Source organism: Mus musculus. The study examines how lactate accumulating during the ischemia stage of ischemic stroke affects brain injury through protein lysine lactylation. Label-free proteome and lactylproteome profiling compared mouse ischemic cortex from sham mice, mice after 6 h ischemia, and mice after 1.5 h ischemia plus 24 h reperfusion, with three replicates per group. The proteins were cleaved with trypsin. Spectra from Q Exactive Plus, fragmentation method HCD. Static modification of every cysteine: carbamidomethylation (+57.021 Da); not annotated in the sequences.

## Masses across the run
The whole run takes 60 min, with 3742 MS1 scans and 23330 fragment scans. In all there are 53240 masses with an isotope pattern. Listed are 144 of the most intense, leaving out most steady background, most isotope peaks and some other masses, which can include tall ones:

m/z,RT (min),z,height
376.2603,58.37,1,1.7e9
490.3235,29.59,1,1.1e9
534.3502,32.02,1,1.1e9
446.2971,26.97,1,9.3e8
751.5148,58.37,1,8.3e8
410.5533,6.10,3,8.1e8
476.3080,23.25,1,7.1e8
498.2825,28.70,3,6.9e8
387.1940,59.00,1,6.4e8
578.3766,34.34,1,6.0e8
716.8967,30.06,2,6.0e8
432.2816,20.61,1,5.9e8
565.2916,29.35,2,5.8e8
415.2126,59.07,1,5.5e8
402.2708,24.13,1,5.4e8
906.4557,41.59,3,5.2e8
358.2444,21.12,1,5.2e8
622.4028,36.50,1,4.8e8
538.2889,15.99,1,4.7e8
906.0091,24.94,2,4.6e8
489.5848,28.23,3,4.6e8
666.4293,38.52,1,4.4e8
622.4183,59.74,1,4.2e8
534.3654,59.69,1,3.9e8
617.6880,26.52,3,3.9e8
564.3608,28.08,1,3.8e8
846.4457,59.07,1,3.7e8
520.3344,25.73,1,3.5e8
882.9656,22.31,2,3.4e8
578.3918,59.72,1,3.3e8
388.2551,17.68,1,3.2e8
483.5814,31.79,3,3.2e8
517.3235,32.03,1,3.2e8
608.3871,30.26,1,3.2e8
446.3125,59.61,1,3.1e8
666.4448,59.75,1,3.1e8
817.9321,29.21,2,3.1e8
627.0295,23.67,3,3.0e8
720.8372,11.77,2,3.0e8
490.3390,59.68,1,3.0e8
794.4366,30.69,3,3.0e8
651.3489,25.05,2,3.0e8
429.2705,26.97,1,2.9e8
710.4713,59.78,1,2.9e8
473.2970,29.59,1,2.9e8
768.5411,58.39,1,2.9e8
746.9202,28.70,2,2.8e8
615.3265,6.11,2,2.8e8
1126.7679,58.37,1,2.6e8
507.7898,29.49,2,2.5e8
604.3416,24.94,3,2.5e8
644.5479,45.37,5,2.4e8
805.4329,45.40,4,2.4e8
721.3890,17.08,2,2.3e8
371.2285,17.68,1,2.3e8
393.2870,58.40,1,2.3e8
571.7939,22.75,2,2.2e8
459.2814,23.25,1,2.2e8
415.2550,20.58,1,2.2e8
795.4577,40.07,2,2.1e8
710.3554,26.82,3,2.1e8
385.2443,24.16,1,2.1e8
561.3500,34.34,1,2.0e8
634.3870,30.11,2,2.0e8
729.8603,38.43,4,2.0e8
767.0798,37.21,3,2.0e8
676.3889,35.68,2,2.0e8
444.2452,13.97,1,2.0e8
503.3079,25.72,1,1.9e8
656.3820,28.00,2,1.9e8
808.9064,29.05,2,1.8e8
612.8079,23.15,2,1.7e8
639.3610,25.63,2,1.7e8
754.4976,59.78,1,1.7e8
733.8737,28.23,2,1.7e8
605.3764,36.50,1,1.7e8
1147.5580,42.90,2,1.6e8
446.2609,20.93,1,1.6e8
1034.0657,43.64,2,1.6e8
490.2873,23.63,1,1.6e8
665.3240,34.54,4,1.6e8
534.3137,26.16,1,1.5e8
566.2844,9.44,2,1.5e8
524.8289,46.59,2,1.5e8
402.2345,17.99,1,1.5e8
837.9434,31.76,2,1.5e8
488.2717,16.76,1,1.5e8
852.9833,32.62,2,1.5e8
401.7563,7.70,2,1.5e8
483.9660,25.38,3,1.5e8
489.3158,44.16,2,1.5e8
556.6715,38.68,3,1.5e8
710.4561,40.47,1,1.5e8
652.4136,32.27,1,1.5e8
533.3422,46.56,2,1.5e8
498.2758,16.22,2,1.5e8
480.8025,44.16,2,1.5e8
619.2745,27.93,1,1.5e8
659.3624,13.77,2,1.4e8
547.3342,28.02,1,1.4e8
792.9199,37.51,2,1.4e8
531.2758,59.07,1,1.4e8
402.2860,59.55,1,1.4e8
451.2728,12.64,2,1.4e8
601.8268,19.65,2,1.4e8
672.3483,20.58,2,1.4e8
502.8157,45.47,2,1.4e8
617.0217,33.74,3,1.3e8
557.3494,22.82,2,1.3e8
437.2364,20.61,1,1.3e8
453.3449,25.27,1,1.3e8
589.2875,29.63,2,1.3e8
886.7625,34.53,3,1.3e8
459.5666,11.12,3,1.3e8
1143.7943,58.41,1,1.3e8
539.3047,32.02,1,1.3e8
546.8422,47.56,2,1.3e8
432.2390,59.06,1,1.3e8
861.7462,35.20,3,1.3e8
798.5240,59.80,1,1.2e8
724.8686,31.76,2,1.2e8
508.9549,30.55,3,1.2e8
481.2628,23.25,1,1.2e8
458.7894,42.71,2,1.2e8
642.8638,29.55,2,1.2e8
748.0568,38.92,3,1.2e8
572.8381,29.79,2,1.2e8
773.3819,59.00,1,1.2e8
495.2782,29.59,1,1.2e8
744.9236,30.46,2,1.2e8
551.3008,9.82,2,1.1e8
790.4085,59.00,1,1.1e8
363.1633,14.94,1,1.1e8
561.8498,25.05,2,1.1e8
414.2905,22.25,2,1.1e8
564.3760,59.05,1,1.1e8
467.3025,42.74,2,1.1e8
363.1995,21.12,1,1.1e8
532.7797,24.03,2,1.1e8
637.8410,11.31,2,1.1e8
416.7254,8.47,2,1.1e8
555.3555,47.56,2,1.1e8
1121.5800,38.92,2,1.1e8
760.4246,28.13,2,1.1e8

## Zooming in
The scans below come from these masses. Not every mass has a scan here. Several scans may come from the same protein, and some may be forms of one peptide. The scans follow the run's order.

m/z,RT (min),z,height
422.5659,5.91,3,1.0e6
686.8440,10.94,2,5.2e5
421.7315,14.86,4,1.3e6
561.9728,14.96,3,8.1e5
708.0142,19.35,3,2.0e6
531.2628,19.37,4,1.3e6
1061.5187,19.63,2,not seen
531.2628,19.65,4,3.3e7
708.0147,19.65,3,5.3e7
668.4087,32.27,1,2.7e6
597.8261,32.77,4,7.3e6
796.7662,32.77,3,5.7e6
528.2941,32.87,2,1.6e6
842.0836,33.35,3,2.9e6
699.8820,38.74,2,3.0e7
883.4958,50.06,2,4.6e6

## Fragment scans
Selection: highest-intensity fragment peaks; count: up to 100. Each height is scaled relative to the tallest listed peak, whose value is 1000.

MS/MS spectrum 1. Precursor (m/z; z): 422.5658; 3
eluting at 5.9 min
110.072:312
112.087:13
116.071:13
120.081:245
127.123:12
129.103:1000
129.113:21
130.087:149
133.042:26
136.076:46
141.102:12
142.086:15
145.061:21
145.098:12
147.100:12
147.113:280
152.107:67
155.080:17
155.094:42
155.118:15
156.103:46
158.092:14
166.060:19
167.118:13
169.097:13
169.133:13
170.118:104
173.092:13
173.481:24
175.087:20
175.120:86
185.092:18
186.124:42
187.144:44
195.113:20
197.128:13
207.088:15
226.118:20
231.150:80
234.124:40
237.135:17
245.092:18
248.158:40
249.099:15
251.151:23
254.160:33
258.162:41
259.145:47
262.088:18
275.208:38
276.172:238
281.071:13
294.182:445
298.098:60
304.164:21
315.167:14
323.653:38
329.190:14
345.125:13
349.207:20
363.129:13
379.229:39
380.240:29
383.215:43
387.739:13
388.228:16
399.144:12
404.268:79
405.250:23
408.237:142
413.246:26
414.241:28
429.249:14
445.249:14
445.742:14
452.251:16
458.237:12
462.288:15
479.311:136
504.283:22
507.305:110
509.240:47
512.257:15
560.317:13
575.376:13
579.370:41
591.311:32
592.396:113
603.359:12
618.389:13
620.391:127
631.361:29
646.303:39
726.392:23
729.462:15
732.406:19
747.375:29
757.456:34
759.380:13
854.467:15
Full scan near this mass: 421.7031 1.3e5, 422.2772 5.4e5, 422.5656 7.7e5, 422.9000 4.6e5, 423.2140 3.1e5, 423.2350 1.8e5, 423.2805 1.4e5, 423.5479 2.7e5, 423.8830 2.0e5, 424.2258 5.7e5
Sequences that fit:
- RPPGVLHCTTK, probability 0.99
Source protein: 2',3'-cyclic-nucleotide 3'-phosphodiesterase (Cnp, P16330)
Fragment assignments: 110.072: Imm-H; 112.087: Imm-R-NH3; 116.071: y2-NH3++; 129.103: y1-H2O; 129.113: a1; 130.087: y1-NH3; 133.042: Imm-C(cam); 147.113: y1; 237.135: b2-NH3; 248.158: y2; 254.160: b2; 323.653: y5++; 349.207: y3; 379.229: b7++; 380.240: a4; 399.144: int HCT; 408.237: b4; 458.237: y8++; 479.311: a5; 507.305: b5; 509.240: y4; 592.396: a6; 603.359: b6-NH3; 620.391: b6; 646.303: y5; 757.456: b7; 759.380: y6

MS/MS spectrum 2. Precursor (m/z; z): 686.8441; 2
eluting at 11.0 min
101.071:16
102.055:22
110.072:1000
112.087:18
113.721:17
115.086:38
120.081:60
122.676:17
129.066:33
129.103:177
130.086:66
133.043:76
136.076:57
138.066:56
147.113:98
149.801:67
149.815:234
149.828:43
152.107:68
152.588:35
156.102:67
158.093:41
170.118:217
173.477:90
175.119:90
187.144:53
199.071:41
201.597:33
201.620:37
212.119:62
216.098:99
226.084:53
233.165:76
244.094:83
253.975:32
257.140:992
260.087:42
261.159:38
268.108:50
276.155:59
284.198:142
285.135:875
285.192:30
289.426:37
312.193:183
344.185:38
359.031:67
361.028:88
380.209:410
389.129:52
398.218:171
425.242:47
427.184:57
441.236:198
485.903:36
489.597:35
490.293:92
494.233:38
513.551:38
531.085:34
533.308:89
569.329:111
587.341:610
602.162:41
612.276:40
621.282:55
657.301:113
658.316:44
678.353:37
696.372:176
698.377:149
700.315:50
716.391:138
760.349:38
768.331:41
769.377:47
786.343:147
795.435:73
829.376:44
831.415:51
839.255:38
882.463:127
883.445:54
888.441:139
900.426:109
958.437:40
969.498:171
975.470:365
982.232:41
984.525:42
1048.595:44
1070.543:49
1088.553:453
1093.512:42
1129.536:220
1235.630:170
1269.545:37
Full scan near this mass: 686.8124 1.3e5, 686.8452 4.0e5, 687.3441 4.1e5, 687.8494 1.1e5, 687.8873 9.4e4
Sequences that fit:
- HFISGDEPK[hydroxyisobutyryl]EK, probability 0.85
Source protein: 2',3'-cyclic-nucleotide 3'-phosphodiesterase (Cnp, P16330)
Fragment assignments: 102.055: Imm-E; 110.072: Imm-H; 120.081: Imm-F; 129.103: y1-H2O; 130.086: y1-NH3; 147.113: y1; 233.165: int FI-CO; 257.140: a2; 260.087: int SGD; 261.159: int FI; 276.155: y2; 284.198: int PK[hydroxyisobutyryl]-CO; 285.135: b2; 312.193: int PK[hydroxyisobutyryl]; 344.185: int K[hydroxyisobutyryl]E; 380.209: b3-H2O; 398.218: b3; 441.236: int EPK[hydroxyisobutyryl]; 490.293: y3; 569.329: y4-H2O; 587.341: y4; 657.301: b6; 698.377: y5-H2O; 716.391: y5; 768.331: b7-H2O; 786.343: b7; 831.415: y6; 888.441: y7; 958.437: y8-NH3; 975.470: y8; 1070.543: y9-H2O; 1088.553: y9; 1235.630: y10

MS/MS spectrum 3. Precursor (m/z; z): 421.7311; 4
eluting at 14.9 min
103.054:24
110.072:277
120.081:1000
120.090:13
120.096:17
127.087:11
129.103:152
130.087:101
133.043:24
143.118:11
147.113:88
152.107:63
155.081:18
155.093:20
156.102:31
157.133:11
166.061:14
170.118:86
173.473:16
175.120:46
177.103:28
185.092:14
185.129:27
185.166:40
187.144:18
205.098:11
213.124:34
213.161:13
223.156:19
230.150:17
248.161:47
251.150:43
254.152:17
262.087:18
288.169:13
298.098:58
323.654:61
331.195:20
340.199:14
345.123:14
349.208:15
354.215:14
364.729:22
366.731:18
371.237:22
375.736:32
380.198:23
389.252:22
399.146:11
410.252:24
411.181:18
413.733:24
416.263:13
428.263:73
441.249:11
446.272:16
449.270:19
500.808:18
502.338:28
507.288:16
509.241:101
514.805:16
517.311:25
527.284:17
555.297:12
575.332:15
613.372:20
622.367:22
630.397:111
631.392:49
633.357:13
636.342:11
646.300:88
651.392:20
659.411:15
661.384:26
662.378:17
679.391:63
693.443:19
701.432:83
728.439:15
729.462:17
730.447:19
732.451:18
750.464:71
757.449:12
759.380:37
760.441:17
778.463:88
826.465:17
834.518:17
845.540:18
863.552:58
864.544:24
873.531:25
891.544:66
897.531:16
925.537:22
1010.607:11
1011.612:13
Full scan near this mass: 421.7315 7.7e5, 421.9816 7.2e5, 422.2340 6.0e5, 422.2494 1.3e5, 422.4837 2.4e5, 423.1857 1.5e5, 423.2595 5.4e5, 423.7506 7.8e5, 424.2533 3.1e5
Against scan 1, the neutral mass is about 418.22 Da heavier. Shared peaks include scan 1's y1, y2, y3, y4, y5, y5++ and y6. Moved by the same mass: that scan's b4 to 826.465 (b7 here), b5 to 925.537 (b8 here).
Sequences that fit:
- FGK[hydroxyisobutyryl]RPPGVLHCTTK, probability 0.90
Source protein: 2',3'-cyclic-nucleotide 3'-phosphodiesterase (Cnp, P16330)
Fragment assignments: 110.072: Imm-H; 120.081: Imm-F; 127.087: int PG-CO; 129.103: y1-H2O; 130.087: y1-NH3; 133.043: Imm-C(cam); 147.113: y1; 155.081: int PG; 177.103: a2; 185.166: int VL-CO; 205.098: b2; 213.161: int VL; 223.156: int LH-CO; 230.150: y2-H2O; 248.161: y2; 251.150: int LH; 254.152: int PGV; 262.087: int CT; 288.169: b4++; 298.098: int HC; 323.654: y5++; 331.195: y3-H2O; 349.208: y3; 380.198: y6++; 399.146: int HCT; 411.181: int LHC; 413.733: b7++; 428.263: int GK[hydroxyisobutyryl]R; 509.241: y4; 555.297: y10++; 575.332: b4; 646.300: y5; 759.380: y6; 826.465: b7; 897.531: a8; 925.537: b8

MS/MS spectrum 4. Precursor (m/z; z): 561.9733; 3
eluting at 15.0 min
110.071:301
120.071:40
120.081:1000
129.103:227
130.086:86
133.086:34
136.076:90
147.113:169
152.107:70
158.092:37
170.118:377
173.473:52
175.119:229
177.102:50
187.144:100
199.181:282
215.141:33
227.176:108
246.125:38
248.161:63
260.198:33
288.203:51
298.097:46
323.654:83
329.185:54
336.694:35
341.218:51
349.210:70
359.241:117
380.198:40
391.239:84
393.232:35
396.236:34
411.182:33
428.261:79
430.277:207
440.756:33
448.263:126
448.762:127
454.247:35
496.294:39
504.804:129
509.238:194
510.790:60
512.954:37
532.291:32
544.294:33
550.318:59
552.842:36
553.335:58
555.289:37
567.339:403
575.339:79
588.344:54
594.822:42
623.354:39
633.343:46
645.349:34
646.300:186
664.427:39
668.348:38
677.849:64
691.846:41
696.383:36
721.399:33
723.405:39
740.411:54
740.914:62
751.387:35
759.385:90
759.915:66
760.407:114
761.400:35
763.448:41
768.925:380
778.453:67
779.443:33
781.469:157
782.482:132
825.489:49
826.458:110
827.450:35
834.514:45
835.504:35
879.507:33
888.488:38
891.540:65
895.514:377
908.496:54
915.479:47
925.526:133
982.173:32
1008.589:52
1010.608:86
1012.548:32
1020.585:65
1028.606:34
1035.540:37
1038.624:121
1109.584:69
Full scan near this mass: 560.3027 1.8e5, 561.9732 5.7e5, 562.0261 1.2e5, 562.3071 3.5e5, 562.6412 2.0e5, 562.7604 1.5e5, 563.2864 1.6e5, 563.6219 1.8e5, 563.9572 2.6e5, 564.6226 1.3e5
The same neutral mass as scan 3, at another charge and at about the same time. The peaks in common include scan 3's y2, y3, y4, y5, y5++, y6, y6++ and y10++.
Sequences that fit:
- FGK[hydroxyisobutyryl]RPPGVLHCTTK, probability 0.90
Source protein: 2',3'-cyclic-nucleotide 3'-phosphodiesterase (Cnp, P16330)
Fragment assignments: 110.071: Imm-H; 120.081: Imm-F; 129.103: y1-H2O; 130.086: y1-NH3; 147.113: y1; 177.102: a2; 248.161: y2; 298.097: int HC; 323.654: y5++; 336.694: b5++; 349.210: y3; 380.198: y6++; 391.239: a3; 411.182: int LHC; 428.261: int GK[hydroxyisobutyryl]R; 509.238: y4; 512.954: y13+++; 555.289: y10++; 575.339: b4; 588.344: b10++; 633.343: y11++; 646.300: y5; 668.348: b11++; 740.411: y12++; 740.914: y12++ isotope; 759.385: y6; 759.915: y13-H2O++; 760.407: b13-H2O++; 768.925: y13++; 826.458: b7; 908.496: b8-NH3; 915.479: y8; 925.526: b8; 1020.585: b9-H2O; 1038.624: b9; 1109.584: y10

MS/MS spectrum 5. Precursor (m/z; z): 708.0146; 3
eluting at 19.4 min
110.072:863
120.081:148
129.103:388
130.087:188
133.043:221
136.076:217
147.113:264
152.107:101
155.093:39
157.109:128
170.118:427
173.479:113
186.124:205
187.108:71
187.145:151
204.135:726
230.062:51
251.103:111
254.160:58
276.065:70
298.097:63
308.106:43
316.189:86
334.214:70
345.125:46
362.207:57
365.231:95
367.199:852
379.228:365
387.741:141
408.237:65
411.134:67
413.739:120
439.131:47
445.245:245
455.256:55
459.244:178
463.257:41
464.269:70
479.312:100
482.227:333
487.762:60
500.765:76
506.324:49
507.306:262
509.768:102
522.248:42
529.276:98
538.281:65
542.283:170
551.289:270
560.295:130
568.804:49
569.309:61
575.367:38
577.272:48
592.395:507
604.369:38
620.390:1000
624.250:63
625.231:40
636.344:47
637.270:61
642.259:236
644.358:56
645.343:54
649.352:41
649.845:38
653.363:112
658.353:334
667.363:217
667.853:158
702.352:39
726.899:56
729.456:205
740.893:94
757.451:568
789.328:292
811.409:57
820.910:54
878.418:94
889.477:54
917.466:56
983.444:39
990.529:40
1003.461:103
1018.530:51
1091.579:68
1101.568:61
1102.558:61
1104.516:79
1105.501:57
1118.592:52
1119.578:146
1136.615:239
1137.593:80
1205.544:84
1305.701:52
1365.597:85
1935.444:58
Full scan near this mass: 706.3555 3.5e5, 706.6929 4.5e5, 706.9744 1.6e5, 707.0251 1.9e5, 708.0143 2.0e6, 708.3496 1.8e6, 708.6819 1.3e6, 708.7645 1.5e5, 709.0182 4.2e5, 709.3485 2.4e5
Against scan 1, the neutral mass is about 856.35 Da heavier. The peaks in common include scan 1's b2, b4, b5, b6, b7, b7++ and y1. Shifted by that mass: scan 1's y2 to 1104.516 (y8 here), y4 to 1365.597 (y10 here).
Sequences that fit:
- RPPGVLHCTTK[hydroxyisobutyryl]FCDYGK, probability 0.90
Source protein: 2',3'-cyclic-nucleotide 3'-phosphodiesterase (Cnp, P16330)
Fragment assignments: 110.072: Imm-H; 120.081: Imm-F; 129.103: y1-H2O; 130.087: y1-NH3; 133.043: Imm-C(cam); 136.076: Imm-Y; 147.113: y1; 186.124: y2-H2O; 187.108: y2-NH3; 204.135: y2; 254.160: b2; 276.065: int CD; 298.097: int HC; 308.106: int FC; 316.189: int TK[hydroxyisobutyryl]; 334.214: int K[hydroxyisobutyryl]F-CO; 362.207: int K[hydroxyisobutyryl]F; 367.199: y3; 379.228: b7++; 408.237: b4; 439.131: int CDY; 445.245: int TK[hydroxyisobutyryl]F-H2O; 459.244: b8++; 463.257: int TK[hydroxyisobutyryl]F; 479.312: a5; 482.227: y4; 500.765: b9-H2O++; 507.306: b5; 509.768: b9++; 551.289: b10-H2O++; 560.295: b10++; 577.272: int CTTK[hydroxyisobutyryl]; 592.395: a6; 620.390: b6; 624.250: y5-H2O; 625.231: y5-NH3; 637.270: int K[hydroxyisobutyryl]FCD; 642.259: y5; 658.353: b11-H2O++; 667.363: b11++; 729.456: a7; 740.893: b12++; 757.451: b7; 789.328: y6; 820.910: b13++; 878.418: b14++; 990.529: a9; 1003.461: y7; 1018.530: b9; 1091.579: a10; 1101.568: b10-H2O; 1102.558: b10-NH3; 1104.516: y8; 1119.578: b10; 1365.597: y10

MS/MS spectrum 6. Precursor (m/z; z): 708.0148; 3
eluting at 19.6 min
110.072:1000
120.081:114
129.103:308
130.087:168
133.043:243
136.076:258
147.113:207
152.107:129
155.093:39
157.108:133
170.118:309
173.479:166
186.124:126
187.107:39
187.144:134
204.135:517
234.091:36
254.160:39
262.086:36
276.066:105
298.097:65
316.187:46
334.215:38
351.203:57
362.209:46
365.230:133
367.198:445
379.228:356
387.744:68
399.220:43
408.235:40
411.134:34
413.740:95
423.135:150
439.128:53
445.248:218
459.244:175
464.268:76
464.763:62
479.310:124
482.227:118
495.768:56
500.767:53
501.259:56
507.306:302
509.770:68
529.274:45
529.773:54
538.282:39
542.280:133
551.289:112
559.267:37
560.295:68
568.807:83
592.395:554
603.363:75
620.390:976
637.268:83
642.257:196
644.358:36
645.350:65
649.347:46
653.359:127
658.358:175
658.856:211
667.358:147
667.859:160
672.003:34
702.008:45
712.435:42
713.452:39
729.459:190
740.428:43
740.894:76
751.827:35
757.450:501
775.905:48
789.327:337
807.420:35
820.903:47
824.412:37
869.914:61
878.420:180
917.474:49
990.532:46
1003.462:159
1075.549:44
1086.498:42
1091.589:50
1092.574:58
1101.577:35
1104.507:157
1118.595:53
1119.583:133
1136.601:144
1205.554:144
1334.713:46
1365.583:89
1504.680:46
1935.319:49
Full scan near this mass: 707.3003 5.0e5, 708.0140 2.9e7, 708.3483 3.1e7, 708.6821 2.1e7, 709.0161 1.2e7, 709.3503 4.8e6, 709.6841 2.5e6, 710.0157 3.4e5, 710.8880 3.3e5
Same precursor as scan 5 and at about the same time. The peaks in common include that scan's y2, y3, y4, y5, y6, y7, y8 and y10.
Sequences that fit:
- RPPGVLHCTTK[hydroxyisobutyryl]FCDYGK, probability 0.90
Source protein: 2',3'-cyclic-nucleotide 3'-phosphodiesterase (Cnp, P16330)
Fragment assignments: 110.072: Imm-H; 120.081: Imm-F; 129.103: y1-H2O; 130.087: y1-NH3; 133.043: Imm-C(cam); 136.076: Imm-Y; 147.113: y1; 186.124: y2-H2O; 187.107: y2-NH3; 204.135: y2; 234.091: int CT-CO; 254.160: b2; 262.086: int CT; 276.066: int CD; 298.097: int HC; 316.187: int TK[hydroxyisobutyryl]; 334.215: int K[hydroxyisobutyryl]F-CO; 351.203: int PPGV; 362.209: int K[hydroxyisobutyryl]F; 367.198: y3; 379.228: b7++; 408.235: b4; 423.135: int FCD; 439.128: int CDY; 459.244: b8++; 479.310: a5; 482.227: y4; 500.767: b9-H2O++; 501.259: b9-NH3++; 507.306: b5; 509.770: b9++; 551.289: b10-H2O++; 560.295: b10++; 592.395: a6; 603.363: b6-NH3; 620.390: b6; 637.268: int K[hydroxyisobutyryl]FCD; 642.257: y5; 658.358: b11-H2O++; 658.856: b11-H2O++ isotope; 667.358: b11++; 667.859: b11++ isotope; 702.008: precursor-H2O+++; 729.459: a7; 740.428: b7-NH3; 740.894: b12++; 751.827: y11++; 757.450: b7; 789.327: y6; 820.903: b13++; 869.914: b14-NH3++; 878.420: b14++; 917.474: b8; 1003.462: y7; 1086.498: y8-H2O; 1091.589: a10; 1101.577: b10-H2O; 1104.507: y8; 1119.583: b10; 1205.554: y9; 1365.583: y10

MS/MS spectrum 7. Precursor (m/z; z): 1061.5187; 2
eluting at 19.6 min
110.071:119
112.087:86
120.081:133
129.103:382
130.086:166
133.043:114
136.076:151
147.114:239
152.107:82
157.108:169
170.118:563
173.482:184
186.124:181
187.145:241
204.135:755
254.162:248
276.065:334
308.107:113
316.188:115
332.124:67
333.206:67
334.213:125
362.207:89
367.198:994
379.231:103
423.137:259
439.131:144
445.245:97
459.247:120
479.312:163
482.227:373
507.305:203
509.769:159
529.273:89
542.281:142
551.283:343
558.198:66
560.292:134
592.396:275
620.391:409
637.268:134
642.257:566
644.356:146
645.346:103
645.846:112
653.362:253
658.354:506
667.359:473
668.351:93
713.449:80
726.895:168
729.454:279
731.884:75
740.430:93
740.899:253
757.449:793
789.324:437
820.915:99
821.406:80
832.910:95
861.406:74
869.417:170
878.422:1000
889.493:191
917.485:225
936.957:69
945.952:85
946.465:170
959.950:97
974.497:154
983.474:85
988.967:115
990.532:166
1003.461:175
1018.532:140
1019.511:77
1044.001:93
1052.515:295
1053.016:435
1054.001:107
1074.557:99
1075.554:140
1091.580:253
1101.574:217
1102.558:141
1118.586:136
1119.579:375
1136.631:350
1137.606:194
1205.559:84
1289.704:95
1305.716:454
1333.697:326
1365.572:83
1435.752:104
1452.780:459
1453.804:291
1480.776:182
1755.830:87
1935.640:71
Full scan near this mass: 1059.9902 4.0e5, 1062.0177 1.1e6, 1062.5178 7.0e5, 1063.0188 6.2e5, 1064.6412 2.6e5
Same neutral mass as scan 6, in a different charge state and at about the same time. Shared peaks include that scan's y2, y3, y4, y5, y6, y7, y9 and y10.
Sequences that fit:
- RPPGVLHCTTK[hydroxyisobutyryl]FCDYGK, probability 0.90
Source protein: 2',3'-cyclic-nucleotide 3'-phosphodiesterase (Cnp, P16330)
Fragment assignments: 110.071: Imm-H; 112.087: Imm-R-NH3; 120.081: Imm-F; 129.103: y1-H2O; 130.086: y1-NH3; 133.043: Imm-C(cam); 136.076: Imm-Y; 147.114: y1; 186.124: y2-H2O; 204.135: y2; 254.162: b2; 276.065: int CD; 308.107: int FC; 316.188: int TK[hydroxyisobutyryl]; 333.206: b3-H2O; 334.213: int K[hydroxyisobutyryl]F-CO; 362.207: int K[hydroxyisobutyryl]F; 367.198: y3; 423.137: int FCD; 439.131: int CDY; 459.247: b8++; 479.312: a5; 482.227: y4; 507.305: b5; 509.769: b9++; 551.283: b10-H2O++; 560.292: b10++; 592.396: a6; 620.391: b6; 637.268: int K[hydroxyisobutyryl]FCD; 642.257: y5; 658.354: b11-H2O++; 667.359: b11++; 729.454: a7; 731.884: b12-H2O++; 740.430: b7-NH3; 740.899: b12++; 757.449: b7; 789.324: y6; 820.915: b13++; 869.417: b14-H2O++; 878.422: b14++; 917.485: b8; 959.950: b15++; 983.474: y16++; 990.532: a9; 1003.461: y7; 1018.532: b9; 1052.515: precursor-H2O++; 1053.016: precursor-NH3++; 1091.580: a10; 1101.574: b10-H2O; 1102.558: b10-NH3; 1119.579: b10; 1205.559: y9; 1305.716: a11; 1333.697: b11; 1365.572: y10; 1452.780: a12; 1480.776: b12; 1755.830: b14

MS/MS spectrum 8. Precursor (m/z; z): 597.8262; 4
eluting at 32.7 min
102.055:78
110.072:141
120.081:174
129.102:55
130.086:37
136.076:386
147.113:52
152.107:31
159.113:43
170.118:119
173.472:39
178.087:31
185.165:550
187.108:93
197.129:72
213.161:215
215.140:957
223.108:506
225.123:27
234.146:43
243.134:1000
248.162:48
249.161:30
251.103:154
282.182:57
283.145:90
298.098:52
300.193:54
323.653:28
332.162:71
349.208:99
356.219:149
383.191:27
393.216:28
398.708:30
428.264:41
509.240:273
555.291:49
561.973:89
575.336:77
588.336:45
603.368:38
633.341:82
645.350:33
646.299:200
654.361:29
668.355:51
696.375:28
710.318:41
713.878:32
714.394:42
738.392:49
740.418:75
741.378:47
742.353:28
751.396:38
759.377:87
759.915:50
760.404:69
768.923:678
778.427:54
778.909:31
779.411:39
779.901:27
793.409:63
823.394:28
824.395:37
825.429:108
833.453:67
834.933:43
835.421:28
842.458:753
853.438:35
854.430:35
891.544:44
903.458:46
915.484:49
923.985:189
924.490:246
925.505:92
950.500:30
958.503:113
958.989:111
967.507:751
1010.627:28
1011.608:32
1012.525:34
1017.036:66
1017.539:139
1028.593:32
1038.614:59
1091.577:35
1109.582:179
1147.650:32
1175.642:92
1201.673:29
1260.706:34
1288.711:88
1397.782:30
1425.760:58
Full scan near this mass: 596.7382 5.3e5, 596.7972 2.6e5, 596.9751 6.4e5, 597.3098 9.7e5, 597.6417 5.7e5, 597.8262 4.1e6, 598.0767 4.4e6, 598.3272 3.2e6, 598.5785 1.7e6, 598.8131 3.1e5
Relative to scan 4, this peptide measures about 704.38 Da heavier. The peaks in common include scan 4's y5++, y6, y8, y10, y10++, y11++, y12++ and y13++.
Sequences that fit:
- LELVSYFGK[hydroxyisobutyryl]RPPGVLHCTTK, probability 0.90
Source protein: 2',3'-cyclic-nucleotide 3'-phosphodiesterase (Cnp, P16330)
Fragment assignments: 102.055: Imm-E; 110.072: Imm-H; 120.081: Imm-F; 129.102: y1-H2O; 130.086: y1-NH3; 136.076: Imm-Y; 147.113: y1; 159.113: int VS-CO; 185.165: int LV-CO; 187.108: int VS; 213.161: int LV; 215.140: a2; 223.108: int SY-CO; 225.123: b2-H2O; 243.134: b2; 248.162: y2; 251.103: int SY; 282.182: int LVS-H2O; 298.098: int HC; 300.193: int LVS; 323.653: y5++; 349.208: y3; 356.219: b3; 428.264: int GK[hydroxyisobutyryl]R; 509.240: y4; 555.291: y10++; 561.973: y14+++; 633.341: y11++; 646.299: y5; 740.418: y12++; 741.378: y6-H2O; 742.353: y6-NH3; 759.377: y6; 759.915: y13-H2O++; 760.404: y13-NH3++; 768.923: y13++; 833.453: y14-H2O++; 842.458: y14++; 915.484: y8; 923.985: y15++; 924.490: y15++ isotope; 958.503: y16-H2O++; 958.989: y16-NH3++; 967.507: y16++; 1012.525: y9; 1017.036: y17++; 1017.539: y17++ isotope; 1091.577: y10-H2O; 1109.582: y10

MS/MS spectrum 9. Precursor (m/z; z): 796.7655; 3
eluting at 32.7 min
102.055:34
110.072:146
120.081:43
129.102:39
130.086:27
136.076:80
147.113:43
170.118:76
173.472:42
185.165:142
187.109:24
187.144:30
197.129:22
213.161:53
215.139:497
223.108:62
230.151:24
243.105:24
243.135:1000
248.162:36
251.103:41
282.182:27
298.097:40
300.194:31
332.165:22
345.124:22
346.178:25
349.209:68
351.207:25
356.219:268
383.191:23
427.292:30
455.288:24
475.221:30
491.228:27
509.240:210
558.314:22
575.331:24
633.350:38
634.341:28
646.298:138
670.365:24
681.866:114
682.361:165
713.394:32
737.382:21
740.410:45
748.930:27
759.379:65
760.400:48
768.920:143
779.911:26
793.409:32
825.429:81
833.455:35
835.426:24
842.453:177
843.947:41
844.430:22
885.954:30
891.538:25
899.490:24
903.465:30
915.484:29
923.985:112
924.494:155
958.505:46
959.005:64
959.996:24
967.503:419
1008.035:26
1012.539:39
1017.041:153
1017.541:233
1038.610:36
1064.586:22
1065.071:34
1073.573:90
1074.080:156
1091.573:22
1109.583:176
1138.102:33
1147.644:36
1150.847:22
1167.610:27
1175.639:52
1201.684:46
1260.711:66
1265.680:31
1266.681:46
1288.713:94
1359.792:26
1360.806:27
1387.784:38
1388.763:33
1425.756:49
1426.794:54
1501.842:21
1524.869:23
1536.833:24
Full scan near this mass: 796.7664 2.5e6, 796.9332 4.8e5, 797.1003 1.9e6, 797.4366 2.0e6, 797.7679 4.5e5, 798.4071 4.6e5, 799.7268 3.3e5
Same neutral mass as scan 8, at another charge and at about the same time. The peaks in common include scan 8's y10, y11++, y12++, y13++, y14++, y15++, y16++ and y17++.
Sequences that fit:
- LELVSYFGK[hydroxyisobutyryl]RPPGVLHCTTK, probability 0.90
Source protein: 2',3'-cyclic-nucleotide 3'-phosphodiesterase (Cnp, P16330)
Fragment assignments: 102.055: Imm-E; 110.072: Imm-H; 120.081: Imm-F; 129.102: y1-H2O; 130.086: y1-NH3; 136.076: Imm-Y; 147.113: y1; 185.165: int LV-CO; 187.109: int VS; 213.161: int LV; 215.139: a2; 223.108: int SY-CO; 230.151: y2-H2O; 243.135: b2; 248.162: y2; 251.103: int SY; 282.182: int LVS-H2O; 298.097: int HC; 300.194: int LVS; 349.209: y3; 356.219: b3; 427.292: a4; 455.288: b4; 491.228: y4-H2O; 509.240: y4; 575.331: int FGK[hydroxyisobutyryl]R; 633.350: y11++; 646.298: y5; 740.410: y12++; 759.379: y6; 760.400: y13-NH3++; 768.920: y13++; 833.455: y14-H2O++; 842.453: y14++; 915.484: y8; 923.985: y15++; 924.494: y15++ isotope; 958.505: y16-H2O++; 959.005: y16-H2O++ isotope; 967.503: y16++; 1008.035: y17-H2O++; 1012.539: y9; 1017.041: y17++; 1017.541: y17++ isotope; 1064.586: y18-H2O++; 1065.071: y18-NH3++; 1073.573: y18++; 1074.080: y18++ isotope; 1091.573: y10-H2O; 1109.583: y10; 1138.102: y19++; 1265.680: y11; 1266.681: y11 isotope; 1536.833: y13

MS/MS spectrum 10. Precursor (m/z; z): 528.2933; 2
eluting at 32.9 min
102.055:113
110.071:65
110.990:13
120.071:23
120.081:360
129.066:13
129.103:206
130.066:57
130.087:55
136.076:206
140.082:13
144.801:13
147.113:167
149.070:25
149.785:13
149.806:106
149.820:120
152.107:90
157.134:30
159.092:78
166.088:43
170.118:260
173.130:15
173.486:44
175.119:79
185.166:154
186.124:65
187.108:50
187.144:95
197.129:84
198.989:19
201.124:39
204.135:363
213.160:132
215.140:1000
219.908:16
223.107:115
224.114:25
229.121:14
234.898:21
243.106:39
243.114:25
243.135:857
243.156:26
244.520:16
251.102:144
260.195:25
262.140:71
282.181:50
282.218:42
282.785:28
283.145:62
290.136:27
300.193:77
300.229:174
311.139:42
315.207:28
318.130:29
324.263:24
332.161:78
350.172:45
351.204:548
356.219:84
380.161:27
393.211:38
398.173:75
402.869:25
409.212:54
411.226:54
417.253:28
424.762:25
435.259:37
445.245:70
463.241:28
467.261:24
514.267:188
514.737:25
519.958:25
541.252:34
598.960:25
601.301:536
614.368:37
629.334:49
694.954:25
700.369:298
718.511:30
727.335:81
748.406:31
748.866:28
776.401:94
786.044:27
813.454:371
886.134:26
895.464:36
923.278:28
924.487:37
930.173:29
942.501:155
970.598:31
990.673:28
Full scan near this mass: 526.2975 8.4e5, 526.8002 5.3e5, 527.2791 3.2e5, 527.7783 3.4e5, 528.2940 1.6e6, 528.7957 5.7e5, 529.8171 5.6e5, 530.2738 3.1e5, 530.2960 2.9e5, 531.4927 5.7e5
Relative to scan 9, this peptide measures about 1332.70 Da lighter. Recurring here: scan 9's b2, b3 and y1. Moved by the same mass: that scan's y13 to 204.135 (y2 here).
Sequences that fit:
- LELVSYFGK, probability 0.99
Source protein: 2',3'-cyclic-nucleotide 3'-phosphodiesterase (Cnp, P16330)
Fragment assignments: 102.055: Imm-E; 120.081: Imm-F; 129.103: y1-H2O; 130.087: y1-NH3; 136.076: Imm-Y; 147.113: y1; 185.166: int LV-CO; 186.124: y2-H2O; 187.108: y2-NH3; 204.135: y2; 213.160: int LV; 215.140: a2; 223.107: int SY-CO; 243.135: b2; 251.102: int SY; 282.181: int LVS-H2O; 283.145: int YF-CO; 300.193: int LVS; 311.139: int YF; 332.161: int VSY-H2O; 350.172: int VSY; 351.204: y3; 356.219: b3; 380.161: int SYF-H2O; 398.173: int SYF; 463.241: y8-NH3++; 514.267: y4; 601.301: y5; 700.369: y6; 813.454: y7; 924.487: y8-H2O; 942.501: y8

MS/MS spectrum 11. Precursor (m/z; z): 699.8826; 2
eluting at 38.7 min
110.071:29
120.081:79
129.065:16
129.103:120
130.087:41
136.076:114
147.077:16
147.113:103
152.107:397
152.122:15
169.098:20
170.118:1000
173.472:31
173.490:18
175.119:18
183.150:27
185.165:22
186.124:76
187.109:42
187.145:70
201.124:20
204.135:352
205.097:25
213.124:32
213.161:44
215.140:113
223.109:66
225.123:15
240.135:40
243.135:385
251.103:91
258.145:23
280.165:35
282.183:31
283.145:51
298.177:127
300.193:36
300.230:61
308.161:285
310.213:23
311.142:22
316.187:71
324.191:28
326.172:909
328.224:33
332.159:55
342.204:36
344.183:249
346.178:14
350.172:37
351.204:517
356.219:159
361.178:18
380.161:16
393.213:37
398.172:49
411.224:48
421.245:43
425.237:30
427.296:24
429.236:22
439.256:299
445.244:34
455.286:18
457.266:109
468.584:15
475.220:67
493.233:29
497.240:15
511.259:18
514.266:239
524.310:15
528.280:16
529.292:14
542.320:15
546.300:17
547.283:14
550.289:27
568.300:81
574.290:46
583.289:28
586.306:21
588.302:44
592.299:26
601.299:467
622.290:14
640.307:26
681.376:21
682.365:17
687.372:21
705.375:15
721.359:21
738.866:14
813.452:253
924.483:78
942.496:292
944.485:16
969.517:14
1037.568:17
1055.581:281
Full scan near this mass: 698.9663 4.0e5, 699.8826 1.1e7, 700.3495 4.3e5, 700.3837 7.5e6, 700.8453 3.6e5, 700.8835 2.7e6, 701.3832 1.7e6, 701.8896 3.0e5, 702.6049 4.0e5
Against scan 10, this peptide measures about 343.18 Da heavier. Recurring here: that scan's y1, y2, y3, y4, y5, y7 and y8. Shifted by that mass: scan 10's b2 to 586.306 (b4 here).
Sequences that fit:
- EK[hydroxyisobutyryl]LELVSYFGK, probability 0.90
Source protein: 2',3'-cyclic-nucleotide 3'-phosphodiesterase (Cnp, P16330)
Fragment assignments: 120.081: Imm-F; 129.103: y1-H2O; 130.087: y1-NH3; 136.076: Imm-Y; 147.113: y1; 185.165: int LV-CO; 186.124: y2-H2O; 187.109: y2-NH3; 204.135: y2; 205.097: int FG; 213.161: int LV; 215.140: int LE-CO; 223.109: int SY-CO; 225.123: int LE-H2O; 243.135: int LE; 251.103: int SY; 282.183: int LVS-H2O; 283.145: int YF-CO; 300.193: int LVS; 300.230: int K[hydroxyisobutyryl]L-CO; 311.142: int YF; 316.187: a2; 324.191: int ELV-H2O; 326.172: b2-H2O; 328.224: int K[hydroxyisobutyryl]L; 332.159: int VSY-H2O; 342.204: int ELV; 344.183: b2; 350.172: int VSY; 351.204: y3; 356.219: int LEL; 380.161: int SYF-H2O; 398.172: int SYF; 429.236: int ELVS; 439.256: b3-H2O; 455.286: int LELV; 457.266: b3; 497.240: y4-NH3; 514.266: y4; 568.300: b4-H2O; 583.289: y5-H2O; 586.306: b4; 601.299: y5; 682.365: b5-NH3; 813.452: y7; 924.483: y8-H2O; 942.496: y8; 1037.568: y9-H2O; 1055.581: y9

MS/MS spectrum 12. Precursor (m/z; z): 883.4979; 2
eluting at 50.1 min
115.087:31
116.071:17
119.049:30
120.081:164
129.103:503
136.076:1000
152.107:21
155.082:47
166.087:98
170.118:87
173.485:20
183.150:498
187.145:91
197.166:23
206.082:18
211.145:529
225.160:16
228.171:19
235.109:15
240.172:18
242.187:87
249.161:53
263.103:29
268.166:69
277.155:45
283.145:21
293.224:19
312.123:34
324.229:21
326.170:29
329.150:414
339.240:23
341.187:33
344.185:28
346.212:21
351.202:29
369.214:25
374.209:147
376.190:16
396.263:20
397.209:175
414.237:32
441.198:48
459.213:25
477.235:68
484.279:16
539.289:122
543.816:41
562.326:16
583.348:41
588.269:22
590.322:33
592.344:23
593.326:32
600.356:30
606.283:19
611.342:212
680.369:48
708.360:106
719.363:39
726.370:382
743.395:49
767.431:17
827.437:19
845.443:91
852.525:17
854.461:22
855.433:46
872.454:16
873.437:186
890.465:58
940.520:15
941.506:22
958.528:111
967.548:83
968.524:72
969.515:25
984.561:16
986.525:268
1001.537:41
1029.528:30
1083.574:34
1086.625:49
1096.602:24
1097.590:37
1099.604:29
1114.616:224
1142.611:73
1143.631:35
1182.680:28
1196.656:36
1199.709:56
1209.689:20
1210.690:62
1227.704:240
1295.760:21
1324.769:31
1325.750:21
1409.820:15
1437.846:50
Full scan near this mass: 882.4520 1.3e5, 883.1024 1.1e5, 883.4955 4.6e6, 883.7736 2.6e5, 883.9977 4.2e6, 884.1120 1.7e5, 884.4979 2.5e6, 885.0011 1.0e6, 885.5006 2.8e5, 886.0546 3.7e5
Sequences that fit:
- LKPGLEK[hydroxyisobutyryl]DFLPLYF, probability 0.90
Source protein: 2',3'-cyclic-nucleotide 3'-phosphodiesterase (Cnp, P16330)
Fragment assignments: 120.081: Imm-F; 136.076: Imm-Y; 166.087: y1; 225.160: b2-NH3; 242.187: b2; 268.166: int PGL; 324.229: int LPL; 329.150: y2; 339.240: b3; 374.209: int PLY; 376.190: int DFL; 396.263: b4; 397.209: int PGLE; 441.198: int EK[hydroxyisobutyryl]D-H2O; 459.213: int EK[hydroxyisobutyryl]D; 477.235: int K[hydroxyisobutyryl]DF; 484.279: b8++; 539.289: y4; 590.322: int K[hydroxyisobutyryl]DFL; 606.283: int EK[hydroxyisobutyryl]DF; 611.342: int PGLEK[hydroxyisobutyryl]; 726.370: int PGLEK[hydroxyisobutyryl]D; 852.525: b7; 967.548: b8; 1086.625: a9; 1096.602: b9-H2O; 1097.590: b9-NH3; 1114.616: b9; 1199.709: a10; 1209.689: b10-H2O; 1210.690: b10-NH3; 1227.704: b10; 1324.769: b11; 1437.846: b12

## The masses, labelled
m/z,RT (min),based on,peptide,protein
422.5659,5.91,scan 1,RPPGVLHCTTK,Cnp
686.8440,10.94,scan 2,HFISGDEPK[hydroxyisobutyryl]EK,Cnp
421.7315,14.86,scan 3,FGK[hydroxyisobutyryl]RPPGVLHCTTK,Cnp
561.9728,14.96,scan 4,FGK[hydroxyisobutyryl]RPPGVLHCTTK,Cnp
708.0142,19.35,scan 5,RPPGVLHCTTK[hydroxyisobutyryl]FCDYGK,Cnp
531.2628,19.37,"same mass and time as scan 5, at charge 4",RPPGVLHCTTK[hydroxyisobutyryl]FCDYGK,Cnp
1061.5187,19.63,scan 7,RPPGVLHCTTK[hydroxyisobutyryl]FCDYGK,Cnp
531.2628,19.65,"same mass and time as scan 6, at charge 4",RPPGVLHCTTK[hydroxyisobutyryl]FCDYGK,Cnp
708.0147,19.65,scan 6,RPPGVLHCTTK[hydroxyisobutyryl]FCDYGK,Cnp
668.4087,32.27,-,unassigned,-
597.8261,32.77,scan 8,LELVSYFGK[hydroxyisobutyryl]RPPGVLHCTTK,Cnp
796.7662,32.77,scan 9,LELVSYFGK[hydroxyisobutyryl]RPPGVLHCTTK,Cnp
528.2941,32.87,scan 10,LELVSYFGK,Cnp
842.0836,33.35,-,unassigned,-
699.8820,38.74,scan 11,EK[hydroxyisobutyryl]LELVSYFGK,Cnp
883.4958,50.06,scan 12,LKPGLEK[hydroxyisobutyryl]DFLPLYF,Cnp

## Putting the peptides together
- Scans 1, 2, 3, 4, 5, 6, 7, 8, 9, 10, 11 and 12: 8 peptides of 2',3'-cyclic-nucleotide 3'-phosphodiesterase (Cnp, P16330). These scans cover residues 176-189 and 224-260 of its 420 residues.